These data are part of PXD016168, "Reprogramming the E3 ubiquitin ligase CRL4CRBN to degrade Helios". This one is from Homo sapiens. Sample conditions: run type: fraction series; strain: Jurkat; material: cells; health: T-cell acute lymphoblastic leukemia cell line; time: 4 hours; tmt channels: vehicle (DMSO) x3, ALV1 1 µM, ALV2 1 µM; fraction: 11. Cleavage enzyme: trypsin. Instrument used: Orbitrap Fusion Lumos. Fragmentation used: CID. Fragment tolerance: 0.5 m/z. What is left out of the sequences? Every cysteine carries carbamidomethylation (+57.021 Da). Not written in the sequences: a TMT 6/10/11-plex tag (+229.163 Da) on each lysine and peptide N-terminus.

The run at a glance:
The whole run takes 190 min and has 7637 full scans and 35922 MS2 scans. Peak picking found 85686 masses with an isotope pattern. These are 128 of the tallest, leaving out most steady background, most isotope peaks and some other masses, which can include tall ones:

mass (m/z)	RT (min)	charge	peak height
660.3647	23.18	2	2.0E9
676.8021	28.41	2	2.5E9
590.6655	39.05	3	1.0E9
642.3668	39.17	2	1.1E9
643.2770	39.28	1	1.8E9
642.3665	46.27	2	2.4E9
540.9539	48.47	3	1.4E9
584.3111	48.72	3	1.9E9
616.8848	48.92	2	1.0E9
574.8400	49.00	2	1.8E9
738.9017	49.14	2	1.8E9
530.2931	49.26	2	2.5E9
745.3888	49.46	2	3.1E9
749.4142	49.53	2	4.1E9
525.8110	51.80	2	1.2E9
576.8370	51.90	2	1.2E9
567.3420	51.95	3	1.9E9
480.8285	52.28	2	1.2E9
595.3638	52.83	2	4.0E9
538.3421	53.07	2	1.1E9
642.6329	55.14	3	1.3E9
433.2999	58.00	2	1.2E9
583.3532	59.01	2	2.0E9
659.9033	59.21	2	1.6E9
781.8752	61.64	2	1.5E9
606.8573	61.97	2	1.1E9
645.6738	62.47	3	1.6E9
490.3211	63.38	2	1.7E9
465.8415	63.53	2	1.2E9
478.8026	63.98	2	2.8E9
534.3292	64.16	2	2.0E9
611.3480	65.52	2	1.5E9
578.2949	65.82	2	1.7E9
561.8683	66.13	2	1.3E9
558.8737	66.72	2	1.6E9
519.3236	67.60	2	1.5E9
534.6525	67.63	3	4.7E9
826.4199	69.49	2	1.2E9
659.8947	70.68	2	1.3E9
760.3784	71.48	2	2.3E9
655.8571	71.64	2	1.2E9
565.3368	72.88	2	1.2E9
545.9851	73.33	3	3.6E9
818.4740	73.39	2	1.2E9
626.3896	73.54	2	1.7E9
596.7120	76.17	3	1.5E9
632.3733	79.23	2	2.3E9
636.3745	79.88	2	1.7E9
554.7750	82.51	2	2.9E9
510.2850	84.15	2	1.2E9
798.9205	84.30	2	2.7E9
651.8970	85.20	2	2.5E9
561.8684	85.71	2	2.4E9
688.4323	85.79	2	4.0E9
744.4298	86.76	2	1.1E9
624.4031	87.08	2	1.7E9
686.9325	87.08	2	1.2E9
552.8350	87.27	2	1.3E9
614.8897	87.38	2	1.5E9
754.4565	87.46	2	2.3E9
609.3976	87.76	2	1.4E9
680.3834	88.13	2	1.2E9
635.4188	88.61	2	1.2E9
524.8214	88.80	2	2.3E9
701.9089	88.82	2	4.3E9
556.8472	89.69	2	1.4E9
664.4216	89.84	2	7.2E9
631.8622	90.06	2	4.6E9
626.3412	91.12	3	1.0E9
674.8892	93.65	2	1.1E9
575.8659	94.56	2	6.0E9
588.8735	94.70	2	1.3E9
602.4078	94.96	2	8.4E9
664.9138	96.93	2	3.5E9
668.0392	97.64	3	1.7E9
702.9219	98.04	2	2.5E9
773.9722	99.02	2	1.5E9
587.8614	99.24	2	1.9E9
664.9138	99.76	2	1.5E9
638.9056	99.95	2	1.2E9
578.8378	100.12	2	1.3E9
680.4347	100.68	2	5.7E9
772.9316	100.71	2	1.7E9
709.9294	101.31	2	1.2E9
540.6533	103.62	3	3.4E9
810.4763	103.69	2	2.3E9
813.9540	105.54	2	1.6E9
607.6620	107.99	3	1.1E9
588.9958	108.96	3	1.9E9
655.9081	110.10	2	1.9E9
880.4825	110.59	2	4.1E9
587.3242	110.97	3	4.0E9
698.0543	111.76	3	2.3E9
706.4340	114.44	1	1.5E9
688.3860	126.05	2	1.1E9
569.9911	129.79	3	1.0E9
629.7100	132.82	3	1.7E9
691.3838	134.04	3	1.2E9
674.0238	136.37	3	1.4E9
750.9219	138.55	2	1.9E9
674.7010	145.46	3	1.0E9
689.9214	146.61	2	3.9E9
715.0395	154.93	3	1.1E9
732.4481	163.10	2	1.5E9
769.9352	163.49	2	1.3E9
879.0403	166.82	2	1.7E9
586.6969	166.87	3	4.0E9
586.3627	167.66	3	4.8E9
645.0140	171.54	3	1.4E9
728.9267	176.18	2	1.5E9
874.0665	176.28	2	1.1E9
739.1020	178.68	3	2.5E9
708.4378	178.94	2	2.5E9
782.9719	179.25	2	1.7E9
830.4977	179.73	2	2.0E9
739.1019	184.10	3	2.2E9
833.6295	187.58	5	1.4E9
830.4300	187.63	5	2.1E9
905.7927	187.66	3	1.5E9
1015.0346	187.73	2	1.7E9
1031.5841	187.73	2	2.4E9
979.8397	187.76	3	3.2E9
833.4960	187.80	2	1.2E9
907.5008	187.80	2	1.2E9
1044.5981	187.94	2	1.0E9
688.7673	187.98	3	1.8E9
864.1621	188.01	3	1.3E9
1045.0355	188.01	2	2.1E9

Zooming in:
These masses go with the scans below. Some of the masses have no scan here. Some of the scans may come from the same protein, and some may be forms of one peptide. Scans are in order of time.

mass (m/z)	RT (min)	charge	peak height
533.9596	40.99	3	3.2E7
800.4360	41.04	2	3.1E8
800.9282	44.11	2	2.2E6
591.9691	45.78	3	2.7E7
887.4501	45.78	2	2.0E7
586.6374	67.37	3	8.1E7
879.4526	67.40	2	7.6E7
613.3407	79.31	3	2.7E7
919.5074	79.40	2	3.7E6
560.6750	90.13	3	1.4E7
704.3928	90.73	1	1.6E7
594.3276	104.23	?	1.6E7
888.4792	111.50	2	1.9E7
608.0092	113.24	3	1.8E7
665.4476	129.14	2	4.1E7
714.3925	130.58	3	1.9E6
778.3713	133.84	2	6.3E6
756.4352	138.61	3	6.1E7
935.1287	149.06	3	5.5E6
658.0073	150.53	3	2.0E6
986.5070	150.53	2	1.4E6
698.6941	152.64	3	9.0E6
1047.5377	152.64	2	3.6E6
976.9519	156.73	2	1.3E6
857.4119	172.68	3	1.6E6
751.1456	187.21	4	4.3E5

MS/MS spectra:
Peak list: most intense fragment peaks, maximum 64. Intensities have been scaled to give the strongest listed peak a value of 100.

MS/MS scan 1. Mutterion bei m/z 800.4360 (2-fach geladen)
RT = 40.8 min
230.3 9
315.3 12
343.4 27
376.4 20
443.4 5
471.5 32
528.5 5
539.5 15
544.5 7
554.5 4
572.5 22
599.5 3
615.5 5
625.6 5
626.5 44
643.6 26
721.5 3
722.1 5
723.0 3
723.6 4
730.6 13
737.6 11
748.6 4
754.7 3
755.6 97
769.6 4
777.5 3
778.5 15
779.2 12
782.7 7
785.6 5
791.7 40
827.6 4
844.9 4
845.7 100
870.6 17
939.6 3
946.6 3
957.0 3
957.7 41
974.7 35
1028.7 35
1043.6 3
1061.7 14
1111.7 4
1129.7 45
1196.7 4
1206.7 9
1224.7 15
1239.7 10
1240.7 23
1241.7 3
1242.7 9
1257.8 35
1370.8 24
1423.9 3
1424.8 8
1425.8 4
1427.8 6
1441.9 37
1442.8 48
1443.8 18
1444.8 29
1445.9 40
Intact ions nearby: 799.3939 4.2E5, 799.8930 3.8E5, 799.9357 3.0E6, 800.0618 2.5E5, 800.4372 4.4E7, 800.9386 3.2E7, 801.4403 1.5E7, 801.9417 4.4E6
Proposed sequence: LQTASDESYK
Confidence: 0.99
Protein: Spectrin alpha chain, non-erythrocytic 1 (SPTAN1, Q13813)
Labelled peaks:
- 376.4: y1
- 539.5: y2
- 626.5: y3
- 755.6: y4
- 870.6: y5
- 957.7: y6
- 1028.7: y7
- 1129.7: y8
- 1257.8: y9
- 343.4: b1
- 471.5: b2
- 572.5: b3
- 643.6: b4
- 730.6: b5
- 845.7: b6
- 974.7: b7
- 1061.7: b8
- 1224.7: b9
- 737.6: y4-H2O
- 939.6: y6-H2O
- 1111.7: y8-H2O
- 1239.7: y9-H2O
- 1240.7: y9-NH3
- 554.5: b3-H2O
- 625.6: b4-H2O
- 827.6: b6-H2O
- 1043.6: b8-H2O
- 1206.7: b9-H2O
- 315.3: a1
- 443.4: a2
- 544.5: a3
- 615.5: a4
- 946.6: a7
- 1196.7: a9
- 791.7: precursor-H2O²⁺
- 1241.7: y9-NH3 isotope

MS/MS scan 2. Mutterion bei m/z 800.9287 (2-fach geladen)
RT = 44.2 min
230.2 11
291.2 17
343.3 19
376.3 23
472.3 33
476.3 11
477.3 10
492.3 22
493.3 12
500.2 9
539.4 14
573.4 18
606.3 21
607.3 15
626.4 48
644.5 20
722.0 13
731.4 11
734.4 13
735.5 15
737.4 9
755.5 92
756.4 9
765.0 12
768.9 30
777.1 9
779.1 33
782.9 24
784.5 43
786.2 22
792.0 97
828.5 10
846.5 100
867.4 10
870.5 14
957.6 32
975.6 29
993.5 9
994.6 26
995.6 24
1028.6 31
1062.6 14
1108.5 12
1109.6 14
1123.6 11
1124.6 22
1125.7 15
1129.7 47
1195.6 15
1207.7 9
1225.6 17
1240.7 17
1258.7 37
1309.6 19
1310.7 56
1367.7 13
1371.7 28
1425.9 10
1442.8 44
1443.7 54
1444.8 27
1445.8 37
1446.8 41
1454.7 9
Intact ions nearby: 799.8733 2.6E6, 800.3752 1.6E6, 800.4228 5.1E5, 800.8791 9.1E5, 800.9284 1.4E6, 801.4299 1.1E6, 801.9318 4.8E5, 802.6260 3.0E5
Compared with scan 1, the neutral mass is about 0.99 Da heavier. The peaks in common include that scan's y1, y2, y3, y4, y5, y6, y7 and y8.
Proposed sequence: LQ(deam)TASDESYK
Confidence: 0.99
Protein: Spectrin alpha chain, non-erythrocytic 1 (SPTAN1, Q13813)
Labelled peaks:
- 376.3: y1
- 539.4: y2
- 626.4: y3
- 755.5: y4
- 870.5: y5
- 957.6: y6
- 1028.6: y7
- 1129.7: y8
- 1258.7: y9
- 343.3: b1
- 472.3: b2
- 573.4: b3
- 644.5: b4
- 731.4: b5
- 846.5: b6
- 975.6: b7
- 1062.6: b8
- 1225.6: b9
- 737.4: y4-H2O
- 828.5: b6-H2O
- 1207.7: b9-H2O
- 792.0: precursor-H2O²⁺
- 756.4: y4 isotope

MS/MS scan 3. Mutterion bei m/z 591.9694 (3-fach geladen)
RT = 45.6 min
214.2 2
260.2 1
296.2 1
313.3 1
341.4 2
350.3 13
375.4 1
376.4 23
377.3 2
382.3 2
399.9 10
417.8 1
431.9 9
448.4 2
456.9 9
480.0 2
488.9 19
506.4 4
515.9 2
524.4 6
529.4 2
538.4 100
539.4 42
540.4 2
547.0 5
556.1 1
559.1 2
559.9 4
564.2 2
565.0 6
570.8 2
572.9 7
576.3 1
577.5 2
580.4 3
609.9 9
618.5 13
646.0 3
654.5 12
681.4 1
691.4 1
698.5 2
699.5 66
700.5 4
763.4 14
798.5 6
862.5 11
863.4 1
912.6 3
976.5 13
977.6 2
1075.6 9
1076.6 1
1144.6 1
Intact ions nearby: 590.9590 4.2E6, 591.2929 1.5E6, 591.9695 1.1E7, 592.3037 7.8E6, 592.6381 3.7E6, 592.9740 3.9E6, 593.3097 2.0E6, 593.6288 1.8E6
Proposed sequence: AM(ox)EGEVNVCYK
Confidence: 0.99
Protein: THO complex subunit 5 (THOC5, Q13769)
Labelled peaks:
- 376.4: y1
- 539.4: y2
- 699.5: y3
- 350.3: y3²⁺
- 798.5: y4
- 399.9: y4²⁺
- 912.6: y5
- 456.9: y5²⁺
- 506.4: y6²⁺
- 570.8: y7²⁺
- 448.4: b2
- 763.4: b5
- 862.5: b6
- 431.9: b6²⁺
- 976.5: b7
- 488.9: b7²⁺
- 1075.6: b8
- 538.4: b8²⁺
- 618.5: b9²⁺
- 529.4: b8-H2O²⁺
- 377.3: y1 isotope
- 540.4: y2 isotope
- 700.5: y3 isotope
- 863.4: b6 isotope
- 977.6: b7 isotope
- 1076.6: b8 isotope

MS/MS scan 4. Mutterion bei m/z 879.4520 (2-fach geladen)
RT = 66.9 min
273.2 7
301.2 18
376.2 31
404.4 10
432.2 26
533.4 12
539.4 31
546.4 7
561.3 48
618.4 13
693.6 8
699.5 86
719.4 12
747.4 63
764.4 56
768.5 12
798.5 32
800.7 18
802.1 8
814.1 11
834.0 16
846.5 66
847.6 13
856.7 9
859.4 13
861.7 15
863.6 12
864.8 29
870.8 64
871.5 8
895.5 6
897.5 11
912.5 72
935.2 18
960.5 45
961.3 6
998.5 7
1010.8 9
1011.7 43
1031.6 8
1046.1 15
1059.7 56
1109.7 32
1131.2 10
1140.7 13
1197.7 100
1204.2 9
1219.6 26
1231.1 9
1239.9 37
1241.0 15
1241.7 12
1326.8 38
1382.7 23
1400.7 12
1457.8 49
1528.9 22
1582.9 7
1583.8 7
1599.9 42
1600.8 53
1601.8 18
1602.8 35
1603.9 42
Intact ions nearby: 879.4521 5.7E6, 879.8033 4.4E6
Compared with scan 3, this peptide measures about 16.00 Da lighter. Recurring here: that scan's y1, y2, y3, y4 and y5. Shifted by that mass: scan 3's b2 to 432.2, b5 to 747.4, b6 to 846.5, b7 to 960.5, b8 to 1059.7.
Proposed sequence: AMEGEVNVCYK
Confidence: 0.99
Protein: THO complex subunit 5 (THOC5, Q13769)
Labelled peaks:
- 376.2: y1
- 539.4: y2
- 699.5: y3
- 798.5: y4
- 912.5: y5
- 1011.7: y6
- 1140.7: y7
- 1197.7: y8
- 1326.8: y9
- 1457.8: y10
- 301.2: b1
- 432.2: b2
- 561.3: b3
- 618.4: b4
- 747.4: b5
- 846.5: b6
- 960.5: b7
- 1059.7: b8
- 1219.6: b9
- 1382.7: b10
- 895.5: y5-NH3
- 273.2: a1
- 404.4: a2
- 533.4: a3
- 719.4: a5
- 1031.6: a8
- 870.8: precursor-H2O²⁺
- 847.6: b6 isotope

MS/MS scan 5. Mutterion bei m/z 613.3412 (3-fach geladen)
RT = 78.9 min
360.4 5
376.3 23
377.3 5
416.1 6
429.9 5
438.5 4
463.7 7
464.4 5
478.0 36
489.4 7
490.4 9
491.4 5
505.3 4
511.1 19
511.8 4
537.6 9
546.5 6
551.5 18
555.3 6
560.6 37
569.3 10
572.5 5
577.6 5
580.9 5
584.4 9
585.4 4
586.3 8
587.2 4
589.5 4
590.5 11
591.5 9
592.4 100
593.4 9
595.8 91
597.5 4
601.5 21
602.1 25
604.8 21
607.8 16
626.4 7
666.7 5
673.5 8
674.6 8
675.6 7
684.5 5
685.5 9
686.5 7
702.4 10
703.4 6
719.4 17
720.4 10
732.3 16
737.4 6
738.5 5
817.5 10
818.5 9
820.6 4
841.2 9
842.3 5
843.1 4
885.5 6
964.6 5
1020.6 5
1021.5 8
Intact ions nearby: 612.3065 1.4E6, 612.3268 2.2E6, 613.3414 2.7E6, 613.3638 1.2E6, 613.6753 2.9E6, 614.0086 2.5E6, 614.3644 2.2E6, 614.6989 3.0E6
Proposed sequence: IQSCVHFM(ox)TLK
Confidence: 0.99
Protein: THO complex subunit 5 (THOC5, Q13769)
Labelled peaks:
- 376.3: y1
- 489.4: y2
- 590.5: y3
- 737.4: y4
- 1021.5: y6
- 560.6: y7²⁺
- 684.5: y9²⁺
- 817.5: b5
- 478.0: b6²⁺
- 551.5: b7²⁺
- 732.3: b10²⁺
- 572.5: y3-H2O
- 719.4: y4-H2O
- 377.3: y1 isotope
- 720.4: y4-H2O isotope

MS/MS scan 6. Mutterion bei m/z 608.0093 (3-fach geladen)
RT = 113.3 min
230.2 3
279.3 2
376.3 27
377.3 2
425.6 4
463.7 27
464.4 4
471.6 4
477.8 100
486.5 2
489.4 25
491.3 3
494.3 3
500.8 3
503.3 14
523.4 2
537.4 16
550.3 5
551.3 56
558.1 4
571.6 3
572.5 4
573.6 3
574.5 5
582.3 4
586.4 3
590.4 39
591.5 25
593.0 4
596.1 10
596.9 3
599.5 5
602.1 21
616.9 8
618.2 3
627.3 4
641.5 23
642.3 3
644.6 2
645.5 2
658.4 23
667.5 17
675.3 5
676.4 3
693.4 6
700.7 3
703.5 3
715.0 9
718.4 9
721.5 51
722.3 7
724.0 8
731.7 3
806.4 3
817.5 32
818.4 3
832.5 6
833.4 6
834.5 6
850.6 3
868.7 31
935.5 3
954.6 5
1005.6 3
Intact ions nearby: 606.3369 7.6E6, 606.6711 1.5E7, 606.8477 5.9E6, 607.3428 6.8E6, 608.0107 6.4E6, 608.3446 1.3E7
Against scan 5, this peptide measures about 16.00 Da lighter. Recurring here: that scan's b5, b6²⁺, b7²⁺, y1, y2 and y3. Moved by the same mass, divided by the ion's charge: scan 5's b10²⁺ to 724.0, y4 to 721.5, y6 to 1005.6.
Proposed sequence: IQSCVHFMTLK
Confidence: 0.99
Protein: THO complex subunit 5 (THOC5, Q13769)
Labelled peaks:
- 376.3: y1
- 489.4: y2
- 590.4: y3
- 721.5: y4
- 868.7: y5
- 1005.6: y6
- 503.3: y6²⁺
- 718.4: b4
- 817.5: b5
- 954.6: b6
- 477.8: b6²⁺
- 551.3: b7²⁺
- 616.9: b8²⁺
- 667.5: b9²⁺
- 724.0: b10²⁺
- 658.4: b9-H2O²⁺
- 715.0: b10-H2O²⁺
- 602.1: precursor-H2O³⁺
- 377.3: y1 isotope
- 722.3: y4 isotope
- 818.4: b5 isotope

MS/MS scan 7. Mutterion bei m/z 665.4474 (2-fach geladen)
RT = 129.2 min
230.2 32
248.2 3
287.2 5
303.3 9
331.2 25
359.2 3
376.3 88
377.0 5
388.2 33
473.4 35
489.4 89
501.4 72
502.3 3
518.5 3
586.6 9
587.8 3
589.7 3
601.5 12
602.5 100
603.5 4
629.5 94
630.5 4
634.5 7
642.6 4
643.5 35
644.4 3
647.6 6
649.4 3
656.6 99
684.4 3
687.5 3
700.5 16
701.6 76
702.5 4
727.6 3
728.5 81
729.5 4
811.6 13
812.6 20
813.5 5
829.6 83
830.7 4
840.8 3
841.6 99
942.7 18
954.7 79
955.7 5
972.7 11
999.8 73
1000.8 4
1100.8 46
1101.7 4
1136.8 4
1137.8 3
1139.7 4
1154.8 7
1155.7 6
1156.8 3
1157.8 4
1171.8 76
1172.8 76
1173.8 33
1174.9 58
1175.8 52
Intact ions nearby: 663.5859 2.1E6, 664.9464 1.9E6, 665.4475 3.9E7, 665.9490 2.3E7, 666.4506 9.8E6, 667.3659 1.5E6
Proposed sequence: TGIQVLLK
Confidence: 0.99
Protein: Clustered mitochondria protein homolog (CLUH, O75153)
Labelled peaks:
- 376.3: y1
- 489.4: y2
- 602.5: y3
- 701.6: y4
- 829.6: y5
- 942.7: y6
- 999.8: y7
- 331.2: b1
- 388.2: b2
- 501.4: b3
- 629.5: b4
- 728.5: b5
- 841.6: b6
- 954.7: b7
- 684.4: y4-NH3
- 811.6: y5-H2O
- 812.6: y5-NH3
- 303.3: a1
- 473.4: a3
- 601.5: a4
- 700.5: a5
- 656.6: precursor-H2O²⁺
- 502.3: b3 isotope
- 603.5: y3 isotope
- 630.5: b4 isotope
- 702.5: y4 isotope
- 729.5: b5 isotope
- 813.5: y5-NH3 isotope
- 830.7: y5 isotope
- 955.7: b7 isotope
- 1000.8: y7 isotope

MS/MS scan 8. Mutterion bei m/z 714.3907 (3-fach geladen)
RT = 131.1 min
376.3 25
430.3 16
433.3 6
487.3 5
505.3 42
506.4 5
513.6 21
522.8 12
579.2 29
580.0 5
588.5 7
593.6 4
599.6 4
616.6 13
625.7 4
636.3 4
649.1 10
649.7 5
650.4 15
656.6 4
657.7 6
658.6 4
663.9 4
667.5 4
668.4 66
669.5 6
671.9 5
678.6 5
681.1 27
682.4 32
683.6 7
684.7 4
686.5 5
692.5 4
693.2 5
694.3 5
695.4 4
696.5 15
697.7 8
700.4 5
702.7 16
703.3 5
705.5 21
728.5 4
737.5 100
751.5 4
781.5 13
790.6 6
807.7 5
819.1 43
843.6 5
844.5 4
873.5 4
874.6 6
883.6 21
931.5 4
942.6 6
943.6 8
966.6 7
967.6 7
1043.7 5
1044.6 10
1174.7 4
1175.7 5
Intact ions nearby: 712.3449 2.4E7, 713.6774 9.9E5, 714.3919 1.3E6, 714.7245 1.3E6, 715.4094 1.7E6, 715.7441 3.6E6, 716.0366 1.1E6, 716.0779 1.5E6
Proposed sequence: TVPQ(deam)SSLTMGQLYEK
Confidence: 0.85
Alternatives: something unlisted [0.15]
Protein: Gamma-aminobutyric acid receptor-associated protein-like 2 (GABARAPL2, P60520)
Labelled peaks:
- 376.3: y1
- 505.3: y2
- 668.4: y3
- 781.5: y4
- 966.6: y6
- 430.3: b2
- 943.6: b7
- 1044.6: b8
- 522.8: b8²⁺
- 1175.7: b9
- 681.1: b11²⁺
- 737.5: b12²⁺
- 819.1: b13²⁺
- 883.6: b14²⁺
- 487.3: y2-H2O
- 650.4: y3-H2O
- 506.4: y2 isotope
- 669.5: y3 isotope

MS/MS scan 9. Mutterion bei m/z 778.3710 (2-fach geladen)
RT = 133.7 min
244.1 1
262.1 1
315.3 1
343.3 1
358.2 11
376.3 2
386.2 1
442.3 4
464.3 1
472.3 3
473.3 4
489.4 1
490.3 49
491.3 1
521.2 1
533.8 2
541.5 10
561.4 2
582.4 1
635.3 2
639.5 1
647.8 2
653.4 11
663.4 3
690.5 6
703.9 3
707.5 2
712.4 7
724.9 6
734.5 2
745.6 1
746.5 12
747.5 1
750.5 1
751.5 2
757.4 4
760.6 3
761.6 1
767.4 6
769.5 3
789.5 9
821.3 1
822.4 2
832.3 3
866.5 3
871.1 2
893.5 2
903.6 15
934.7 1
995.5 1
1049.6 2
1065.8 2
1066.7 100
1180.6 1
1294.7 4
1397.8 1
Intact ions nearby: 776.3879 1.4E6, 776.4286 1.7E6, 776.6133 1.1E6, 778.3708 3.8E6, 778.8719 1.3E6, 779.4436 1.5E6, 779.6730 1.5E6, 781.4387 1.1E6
Proposed sequence: SMLEVNYPMEN
Confidence: 0.99
Protein: Actin-related protein 2 (ACTR2, P61160)
Labelled peaks:
- 262.1: y2
- 490.3: y4
- 653.4: y5
- 767.4: y6
- 866.5: y7
- 561.4: b3
- 690.5: b4
- 789.5: b5
- 903.6: b6
- 1066.7: b7
- 1294.7: b9
- 376.3: y3-NH3
- 472.3: y4-H2O
- 473.3: y4-NH3
- 769.5: precursor-H2O²⁺
- 491.3: y4 isotope

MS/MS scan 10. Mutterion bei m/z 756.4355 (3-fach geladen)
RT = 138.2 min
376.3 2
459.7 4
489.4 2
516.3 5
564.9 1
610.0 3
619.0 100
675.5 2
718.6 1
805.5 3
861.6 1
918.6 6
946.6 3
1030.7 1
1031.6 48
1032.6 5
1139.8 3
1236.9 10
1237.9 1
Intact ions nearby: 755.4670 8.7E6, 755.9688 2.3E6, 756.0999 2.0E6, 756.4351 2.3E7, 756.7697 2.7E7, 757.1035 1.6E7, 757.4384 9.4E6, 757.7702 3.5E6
Proposed sequence: ETSEELLPPPVQTQIK
Confidence: 0.90
Protein: NADH dehydrogenase [ubiquinone] 1 alpha subcomplex assembly factor 2 (NDUFAF2, Q8N183)
Labelled peaks:
- 376.3: y1
- 489.4: y2
- 718.6: y4
- 1139.8: y8
- 1236.9: y9
- 619.0: y9²⁺
- 805.5: b5
- 918.6: b6
- 459.7: b6²⁺
- 1031.6: b7
- 516.3: b7²⁺
- 610.0: y9-H2O²⁺
- 1032.6: b7 isotope
- 1237.9: y9 isotope

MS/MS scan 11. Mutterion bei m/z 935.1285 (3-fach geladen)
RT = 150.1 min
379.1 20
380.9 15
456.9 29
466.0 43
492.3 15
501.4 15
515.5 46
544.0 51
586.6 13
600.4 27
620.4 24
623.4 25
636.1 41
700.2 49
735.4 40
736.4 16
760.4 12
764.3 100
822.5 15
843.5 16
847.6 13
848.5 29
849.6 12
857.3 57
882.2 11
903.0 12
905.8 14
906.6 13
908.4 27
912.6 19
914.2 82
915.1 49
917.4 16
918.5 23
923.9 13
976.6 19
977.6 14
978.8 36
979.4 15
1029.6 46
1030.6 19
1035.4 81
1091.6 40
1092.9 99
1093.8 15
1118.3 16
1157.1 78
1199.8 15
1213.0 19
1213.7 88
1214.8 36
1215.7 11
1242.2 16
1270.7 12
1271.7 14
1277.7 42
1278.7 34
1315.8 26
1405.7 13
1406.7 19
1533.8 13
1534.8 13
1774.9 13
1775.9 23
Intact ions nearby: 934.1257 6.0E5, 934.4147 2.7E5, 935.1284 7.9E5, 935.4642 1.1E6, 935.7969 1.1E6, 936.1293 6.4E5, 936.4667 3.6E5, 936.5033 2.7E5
Proposed sequence: YTEHS(-h2o)TVGLAQQWDQLDQLGM(ox)R
Confidence: 0.50
Alternatives: YTEHST(-h2o)VGLAQQWDQLDQLGM(ox)R [0.35]; something unlisted [0.15]
Too few site-determining ions to place the modification firmly.
Protein: Spectrin alpha chain, non-erythrocytic 1 (SPTAN1, Q13813)
Labelled peaks (first sequence):
- 379.1: y3
- 492.3: y4
- 620.4: y5
- 735.4: y6
- 848.5: y7
- 976.6: y8
- 1091.6: y9
- 1277.7: y10
- 1405.7: y11
- 1533.8: y12
- 1774.9: y15
- 623.4: b3
- 760.4: b4
- 380.9: b4²⁺
- 466.0: b6²⁺
- 1029.6: b7
- 515.5: b7²⁺
- 544.0: b8²⁺
- 1199.8: b9
- 600.4: b9²⁺
- 1270.7: b10
- 636.1: b10²⁺
- 700.2: b11²⁺
- 764.3: b12²⁺
- 857.3: b13²⁺
- 978.8: b15²⁺
- 1035.4: b16²⁺
- 1092.9: b17²⁺
- 1213.0: b19²⁺
- 912.6: b6-H2O
- 736.4: y6 isotope
- 849.6: y7 isotope
- 977.6: y8 isotope
- 1030.6: b7 isotope
- 1278.7: y10 isotope
- 1534.8: y12 isotope

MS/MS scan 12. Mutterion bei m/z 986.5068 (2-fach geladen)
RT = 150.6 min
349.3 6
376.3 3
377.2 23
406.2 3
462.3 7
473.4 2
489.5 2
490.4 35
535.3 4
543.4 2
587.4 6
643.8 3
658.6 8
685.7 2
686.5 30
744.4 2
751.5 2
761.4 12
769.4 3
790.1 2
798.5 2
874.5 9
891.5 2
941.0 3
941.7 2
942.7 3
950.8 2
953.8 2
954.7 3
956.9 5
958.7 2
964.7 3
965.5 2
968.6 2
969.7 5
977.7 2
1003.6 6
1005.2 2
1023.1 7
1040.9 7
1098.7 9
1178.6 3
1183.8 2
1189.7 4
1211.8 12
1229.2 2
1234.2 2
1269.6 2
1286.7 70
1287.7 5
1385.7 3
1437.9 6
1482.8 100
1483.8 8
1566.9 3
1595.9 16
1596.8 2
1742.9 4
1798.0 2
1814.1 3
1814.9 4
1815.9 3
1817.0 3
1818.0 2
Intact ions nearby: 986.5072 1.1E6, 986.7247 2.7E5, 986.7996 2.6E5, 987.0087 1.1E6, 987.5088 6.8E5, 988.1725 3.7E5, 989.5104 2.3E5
Proposed sequence: FLPVPGEELPEECAR
Confidence: 0.99
Protein: Clustered mitochondria protein homolog (CLUH, O75153)
Labelled peaks:
- 406.2: y3
- 535.3: y4
- 761.4: y6
- 874.5: y7
- 1003.6: y8
- 1189.7: y10
- 1286.7: y11
- 643.8: y11²⁺
- 1385.7: y12
- 1482.8: y13
- 1595.9: y14
- 798.5: y14²⁺
- 377.2: b1
- 490.4: b2
- 587.4: b3
- 686.5: b4
- 969.7: b7
- 1098.7: b8
- 1211.8: b9
- 1437.9: b11
- 1566.9: b12
- 1798.0: b14
- 744.4: y6-NH3
- 1269.6: y11-NH3
- 473.4: b2-NH3
- 349.3: a1
- 462.3: a2
- 658.6: a4
- 1183.8: a9
- 977.7: precursor-H2O²⁺
- 1287.7: y11 isotope
- 1483.8: y13 isotope
- 1596.8: y14 isotope

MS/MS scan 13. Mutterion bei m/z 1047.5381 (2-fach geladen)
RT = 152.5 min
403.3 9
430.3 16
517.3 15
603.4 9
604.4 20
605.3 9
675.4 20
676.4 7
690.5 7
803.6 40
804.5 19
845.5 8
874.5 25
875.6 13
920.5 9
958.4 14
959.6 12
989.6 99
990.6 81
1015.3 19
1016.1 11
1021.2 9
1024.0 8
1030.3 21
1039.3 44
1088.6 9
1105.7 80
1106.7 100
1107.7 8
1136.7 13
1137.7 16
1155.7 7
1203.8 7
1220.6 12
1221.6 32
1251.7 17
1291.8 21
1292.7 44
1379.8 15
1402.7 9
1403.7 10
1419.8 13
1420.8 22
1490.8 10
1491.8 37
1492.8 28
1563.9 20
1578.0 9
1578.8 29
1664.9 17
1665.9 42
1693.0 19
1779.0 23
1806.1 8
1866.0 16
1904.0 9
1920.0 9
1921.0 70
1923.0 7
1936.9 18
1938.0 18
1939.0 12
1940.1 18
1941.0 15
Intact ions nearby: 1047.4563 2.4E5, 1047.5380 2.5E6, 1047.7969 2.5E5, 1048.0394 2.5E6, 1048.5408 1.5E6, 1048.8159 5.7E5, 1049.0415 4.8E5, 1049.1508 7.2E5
Proposed sequence: SLSSAQADFNQLAELDR
Confidence: 0.99
Protein: Spectrin alpha chain, non-erythrocytic 1 (SPTAN1, Q13813)
Labelled peaks:
- 403.3: y3
- 603.4: y5
- 1105.7: y9
- 1220.6: y10
- 1291.8: y11
- 1419.8: y12
- 1490.8: y13
- 1578.0: y14
- 1664.9: y15
- 430.3: b2
- 517.3: b3
- 604.4: b4
- 675.4: b5
- 803.6: b6
- 874.5: b7
- 989.6: b8
- 1136.7: b9
- 1491.8: b12
- 1920.0: b16
- 1088.6: y9-NH3
- 1203.8: y10-NH3
- 1402.7: y12-NH3
- 605.3: b4 isotope
- 676.4: b5 isotope
- 804.5: b6 isotope
- 875.6: b7 isotope
- 1492.8: b12 isotope

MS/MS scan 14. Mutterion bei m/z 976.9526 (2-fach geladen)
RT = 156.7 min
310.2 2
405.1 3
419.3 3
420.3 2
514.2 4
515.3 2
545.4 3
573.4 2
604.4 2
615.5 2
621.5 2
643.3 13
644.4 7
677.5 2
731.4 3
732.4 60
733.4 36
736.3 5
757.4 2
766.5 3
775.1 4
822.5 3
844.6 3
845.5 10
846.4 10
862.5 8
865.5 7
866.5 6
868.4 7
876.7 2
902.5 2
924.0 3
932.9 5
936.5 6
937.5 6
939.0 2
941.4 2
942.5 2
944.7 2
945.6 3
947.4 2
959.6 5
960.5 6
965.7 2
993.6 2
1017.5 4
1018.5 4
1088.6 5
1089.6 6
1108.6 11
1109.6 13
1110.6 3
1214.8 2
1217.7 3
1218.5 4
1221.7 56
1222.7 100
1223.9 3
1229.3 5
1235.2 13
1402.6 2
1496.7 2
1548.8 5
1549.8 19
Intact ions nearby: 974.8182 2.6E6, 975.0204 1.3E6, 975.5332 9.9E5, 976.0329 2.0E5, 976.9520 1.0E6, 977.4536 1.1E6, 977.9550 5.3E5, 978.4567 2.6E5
Proposed sequence: EVDYEAGDIPTEWEA
Confidence: 0.99
Protein: NADH dehydrogenase [ubiquinone] 1 alpha subcomplex assembly factor 2 (NDUFAF2, Q8N183)
Labelled peaks:
- 732.4: y6
- 845.5: y7
- 960.5: y8
- 1017.5: y9
- 1088.6: y10
- 1217.7: y11
- 573.4: b3
- 736.3: b4
- 865.5: b5
- 936.5: b6
- 993.6: b7
- 1108.6: b8
- 1221.7: b9
- 1548.8: b12
- 545.4: a3
- 733.4: y6 isotope

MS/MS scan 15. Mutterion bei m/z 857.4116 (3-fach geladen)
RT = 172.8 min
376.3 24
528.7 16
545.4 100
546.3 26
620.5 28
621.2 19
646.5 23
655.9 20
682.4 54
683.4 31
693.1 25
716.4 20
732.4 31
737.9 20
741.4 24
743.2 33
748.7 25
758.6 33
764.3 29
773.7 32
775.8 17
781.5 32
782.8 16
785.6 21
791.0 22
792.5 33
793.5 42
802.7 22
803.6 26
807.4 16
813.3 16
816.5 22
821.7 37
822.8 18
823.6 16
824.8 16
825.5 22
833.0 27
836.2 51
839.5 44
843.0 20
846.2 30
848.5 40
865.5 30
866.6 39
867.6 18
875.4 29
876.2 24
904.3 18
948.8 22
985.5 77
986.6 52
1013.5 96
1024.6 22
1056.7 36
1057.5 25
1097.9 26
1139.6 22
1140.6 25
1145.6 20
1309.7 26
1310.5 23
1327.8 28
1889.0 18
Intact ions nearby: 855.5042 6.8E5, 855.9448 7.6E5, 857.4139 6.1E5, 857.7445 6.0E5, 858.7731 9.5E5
Proposed sequence: NGEYVTMDTSWAGFVHPWSR at M+1
Confidence: 0.98
Protein: Period circadian protein homolog 1 (PER1, O15534)
Labelled peaks:
- 545.4: y4
- 682.4: y5
- 781.5: y6
- 985.5: y8
- 1056.7: y9
- 773.7: y13²⁺
- 792.5: b5
- 1024.6: b7
- 1139.6: b8
- 1327.8: b10
- 821.7: b13²⁺
- 1309.7: b10-H2O
- 748.7: b11-H2O²⁺
- 1145.6: b18-H2O²⁺
- 865.5: a6
- 546.3: y4 isotope
- 683.4: y5 isotope
- 986.6: y8 isotope
- 1057.5: y9 isotope
- 1310.5: b10-H2O isotope

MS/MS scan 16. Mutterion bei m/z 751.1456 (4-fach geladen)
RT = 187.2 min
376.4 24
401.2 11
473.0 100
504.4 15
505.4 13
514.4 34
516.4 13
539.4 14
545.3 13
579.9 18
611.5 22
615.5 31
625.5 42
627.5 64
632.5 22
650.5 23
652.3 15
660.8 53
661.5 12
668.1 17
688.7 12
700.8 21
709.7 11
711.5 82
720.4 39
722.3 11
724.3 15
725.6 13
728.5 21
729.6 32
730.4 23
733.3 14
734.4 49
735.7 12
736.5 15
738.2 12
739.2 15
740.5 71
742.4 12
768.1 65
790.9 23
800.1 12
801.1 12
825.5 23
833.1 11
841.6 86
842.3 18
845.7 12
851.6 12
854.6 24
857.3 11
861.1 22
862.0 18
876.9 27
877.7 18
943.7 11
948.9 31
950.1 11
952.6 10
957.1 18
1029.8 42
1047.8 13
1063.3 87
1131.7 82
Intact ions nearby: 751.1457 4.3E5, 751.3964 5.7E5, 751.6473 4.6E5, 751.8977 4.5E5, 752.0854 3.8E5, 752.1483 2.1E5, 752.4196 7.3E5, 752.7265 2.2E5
Proposed sequence: VANILHD(-h2o)DCAFLSAFGDVSKPER
Confidence: 0.45
Alternatives: VANILHDD(-h2o)CAFLSAFGDVSKPER [0.45]
Too few site-determining ions to place the modification firmly.
Protein: Endoplasmic reticulum resident protein 44 (ERP44, Q9BS26)
Labelled peaks (first sequence):
- 401.2: y3
- 845.7: y5
- 473.0: y6²⁺
- 668.1: y10²⁺
- 711.5: y11²⁺
- 768.1: y12²⁺
- 841.6: y13²⁺
- 876.9: y14²⁺
- 957.1: y15²⁺
- 1063.3: y17²⁺
- 1131.7: y18²⁺
- 514.4: b3
- 627.5: b4
- 740.5: b5
- 877.7: b6
- 545.3: b8²⁺
- 625.5: b9²⁺
- 660.8: b10²⁺
- 734.4: b11²⁺
- 790.9: b12²⁺
- 943.7: b15²⁺
- 1029.8: b17²⁺

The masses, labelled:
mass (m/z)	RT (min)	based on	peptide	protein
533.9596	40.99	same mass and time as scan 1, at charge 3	LQTASDESYK	SPTAN1
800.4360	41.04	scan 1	LQTASDESYK	SPTAN1
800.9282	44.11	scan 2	LQ(deam)TASDESYK	SPTAN1
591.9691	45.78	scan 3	AM(ox)EGEVNVCYK	THOC5
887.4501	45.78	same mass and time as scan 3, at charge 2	AM(ox)EGEVNVCYK	THOC5
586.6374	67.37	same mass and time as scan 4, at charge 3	AMEGEVNVCYK	THOC5
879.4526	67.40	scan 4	AMEGEVNVCYK	THOC5
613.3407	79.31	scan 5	IQSCVHFM(ox)TLK	THOC5
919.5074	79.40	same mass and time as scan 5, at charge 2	IQSCVHFM(ox)TLK	THOC5
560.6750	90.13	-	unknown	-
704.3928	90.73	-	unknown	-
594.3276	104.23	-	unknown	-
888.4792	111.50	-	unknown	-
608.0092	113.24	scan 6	IQSCVHFMTLK	THOC5
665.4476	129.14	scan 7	TGIQVLLK	CLUH
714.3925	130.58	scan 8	TVPQ(deam)SSLTMGQLYEK	GABARAPL2
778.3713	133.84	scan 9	SMLEVNYPMEN	ACTR2
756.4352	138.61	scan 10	ETSEELLPPPVQTQIK	NDUFAF2
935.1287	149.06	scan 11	YTEHS(-h2o)TVGLAQQWDQLDQLGM(ox)R (site uncertain)	SPTAN1
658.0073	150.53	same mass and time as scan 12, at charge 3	FLPVPGEELPEECAR	CLUH
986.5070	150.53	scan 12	FLPVPGEELPEECAR	CLUH
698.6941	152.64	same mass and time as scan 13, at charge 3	SLSSAQADFNQLAELDR	SPTAN1
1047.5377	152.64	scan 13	SLSSAQADFNQLAELDR	SPTAN1
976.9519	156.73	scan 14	EVDYEAGDIPTEWEA	NDUFAF2
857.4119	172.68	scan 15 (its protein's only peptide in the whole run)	NGEYVTMDTSWAGFVHPWSR at M+1	PER1 (rests on one peptide)
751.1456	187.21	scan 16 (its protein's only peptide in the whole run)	VANILHD(-h2o)DCAFLSAFGDVSKPER (site uncertain)	ERP44 (rests on one peptide)

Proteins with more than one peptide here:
- Scans 1, 2, 11 and 13: 3 peptides of Spectrin alpha chain, non-erythrocytic 1 (SPTAN1, Q13813). These scans cover residues 1571-1580, 2139-2155 and 2282-2303 of its 2472 residues.
- Scans 3, 4, 5 and 6: 2 peptides of THO complex subunit 5 (THOC5, Q13769). These scans cover residues 89-99 and 600-610 of its 683 residues.
- Scans 7 and 12: 2 peptides of Clustered mitochondria protein homolog (CLUH, O75153). These scans cover residues 576-590 and 937-944 of its 1309 residues.
- Scans 10 and 14: 2 peptides of NADH dehydrogenase [ubiquinone] 1 alpha subcomplex assembly factor 2 (NDUFAF2, Q8N183). These scans cover residues 59-73 and 115-130 of its 169 residues.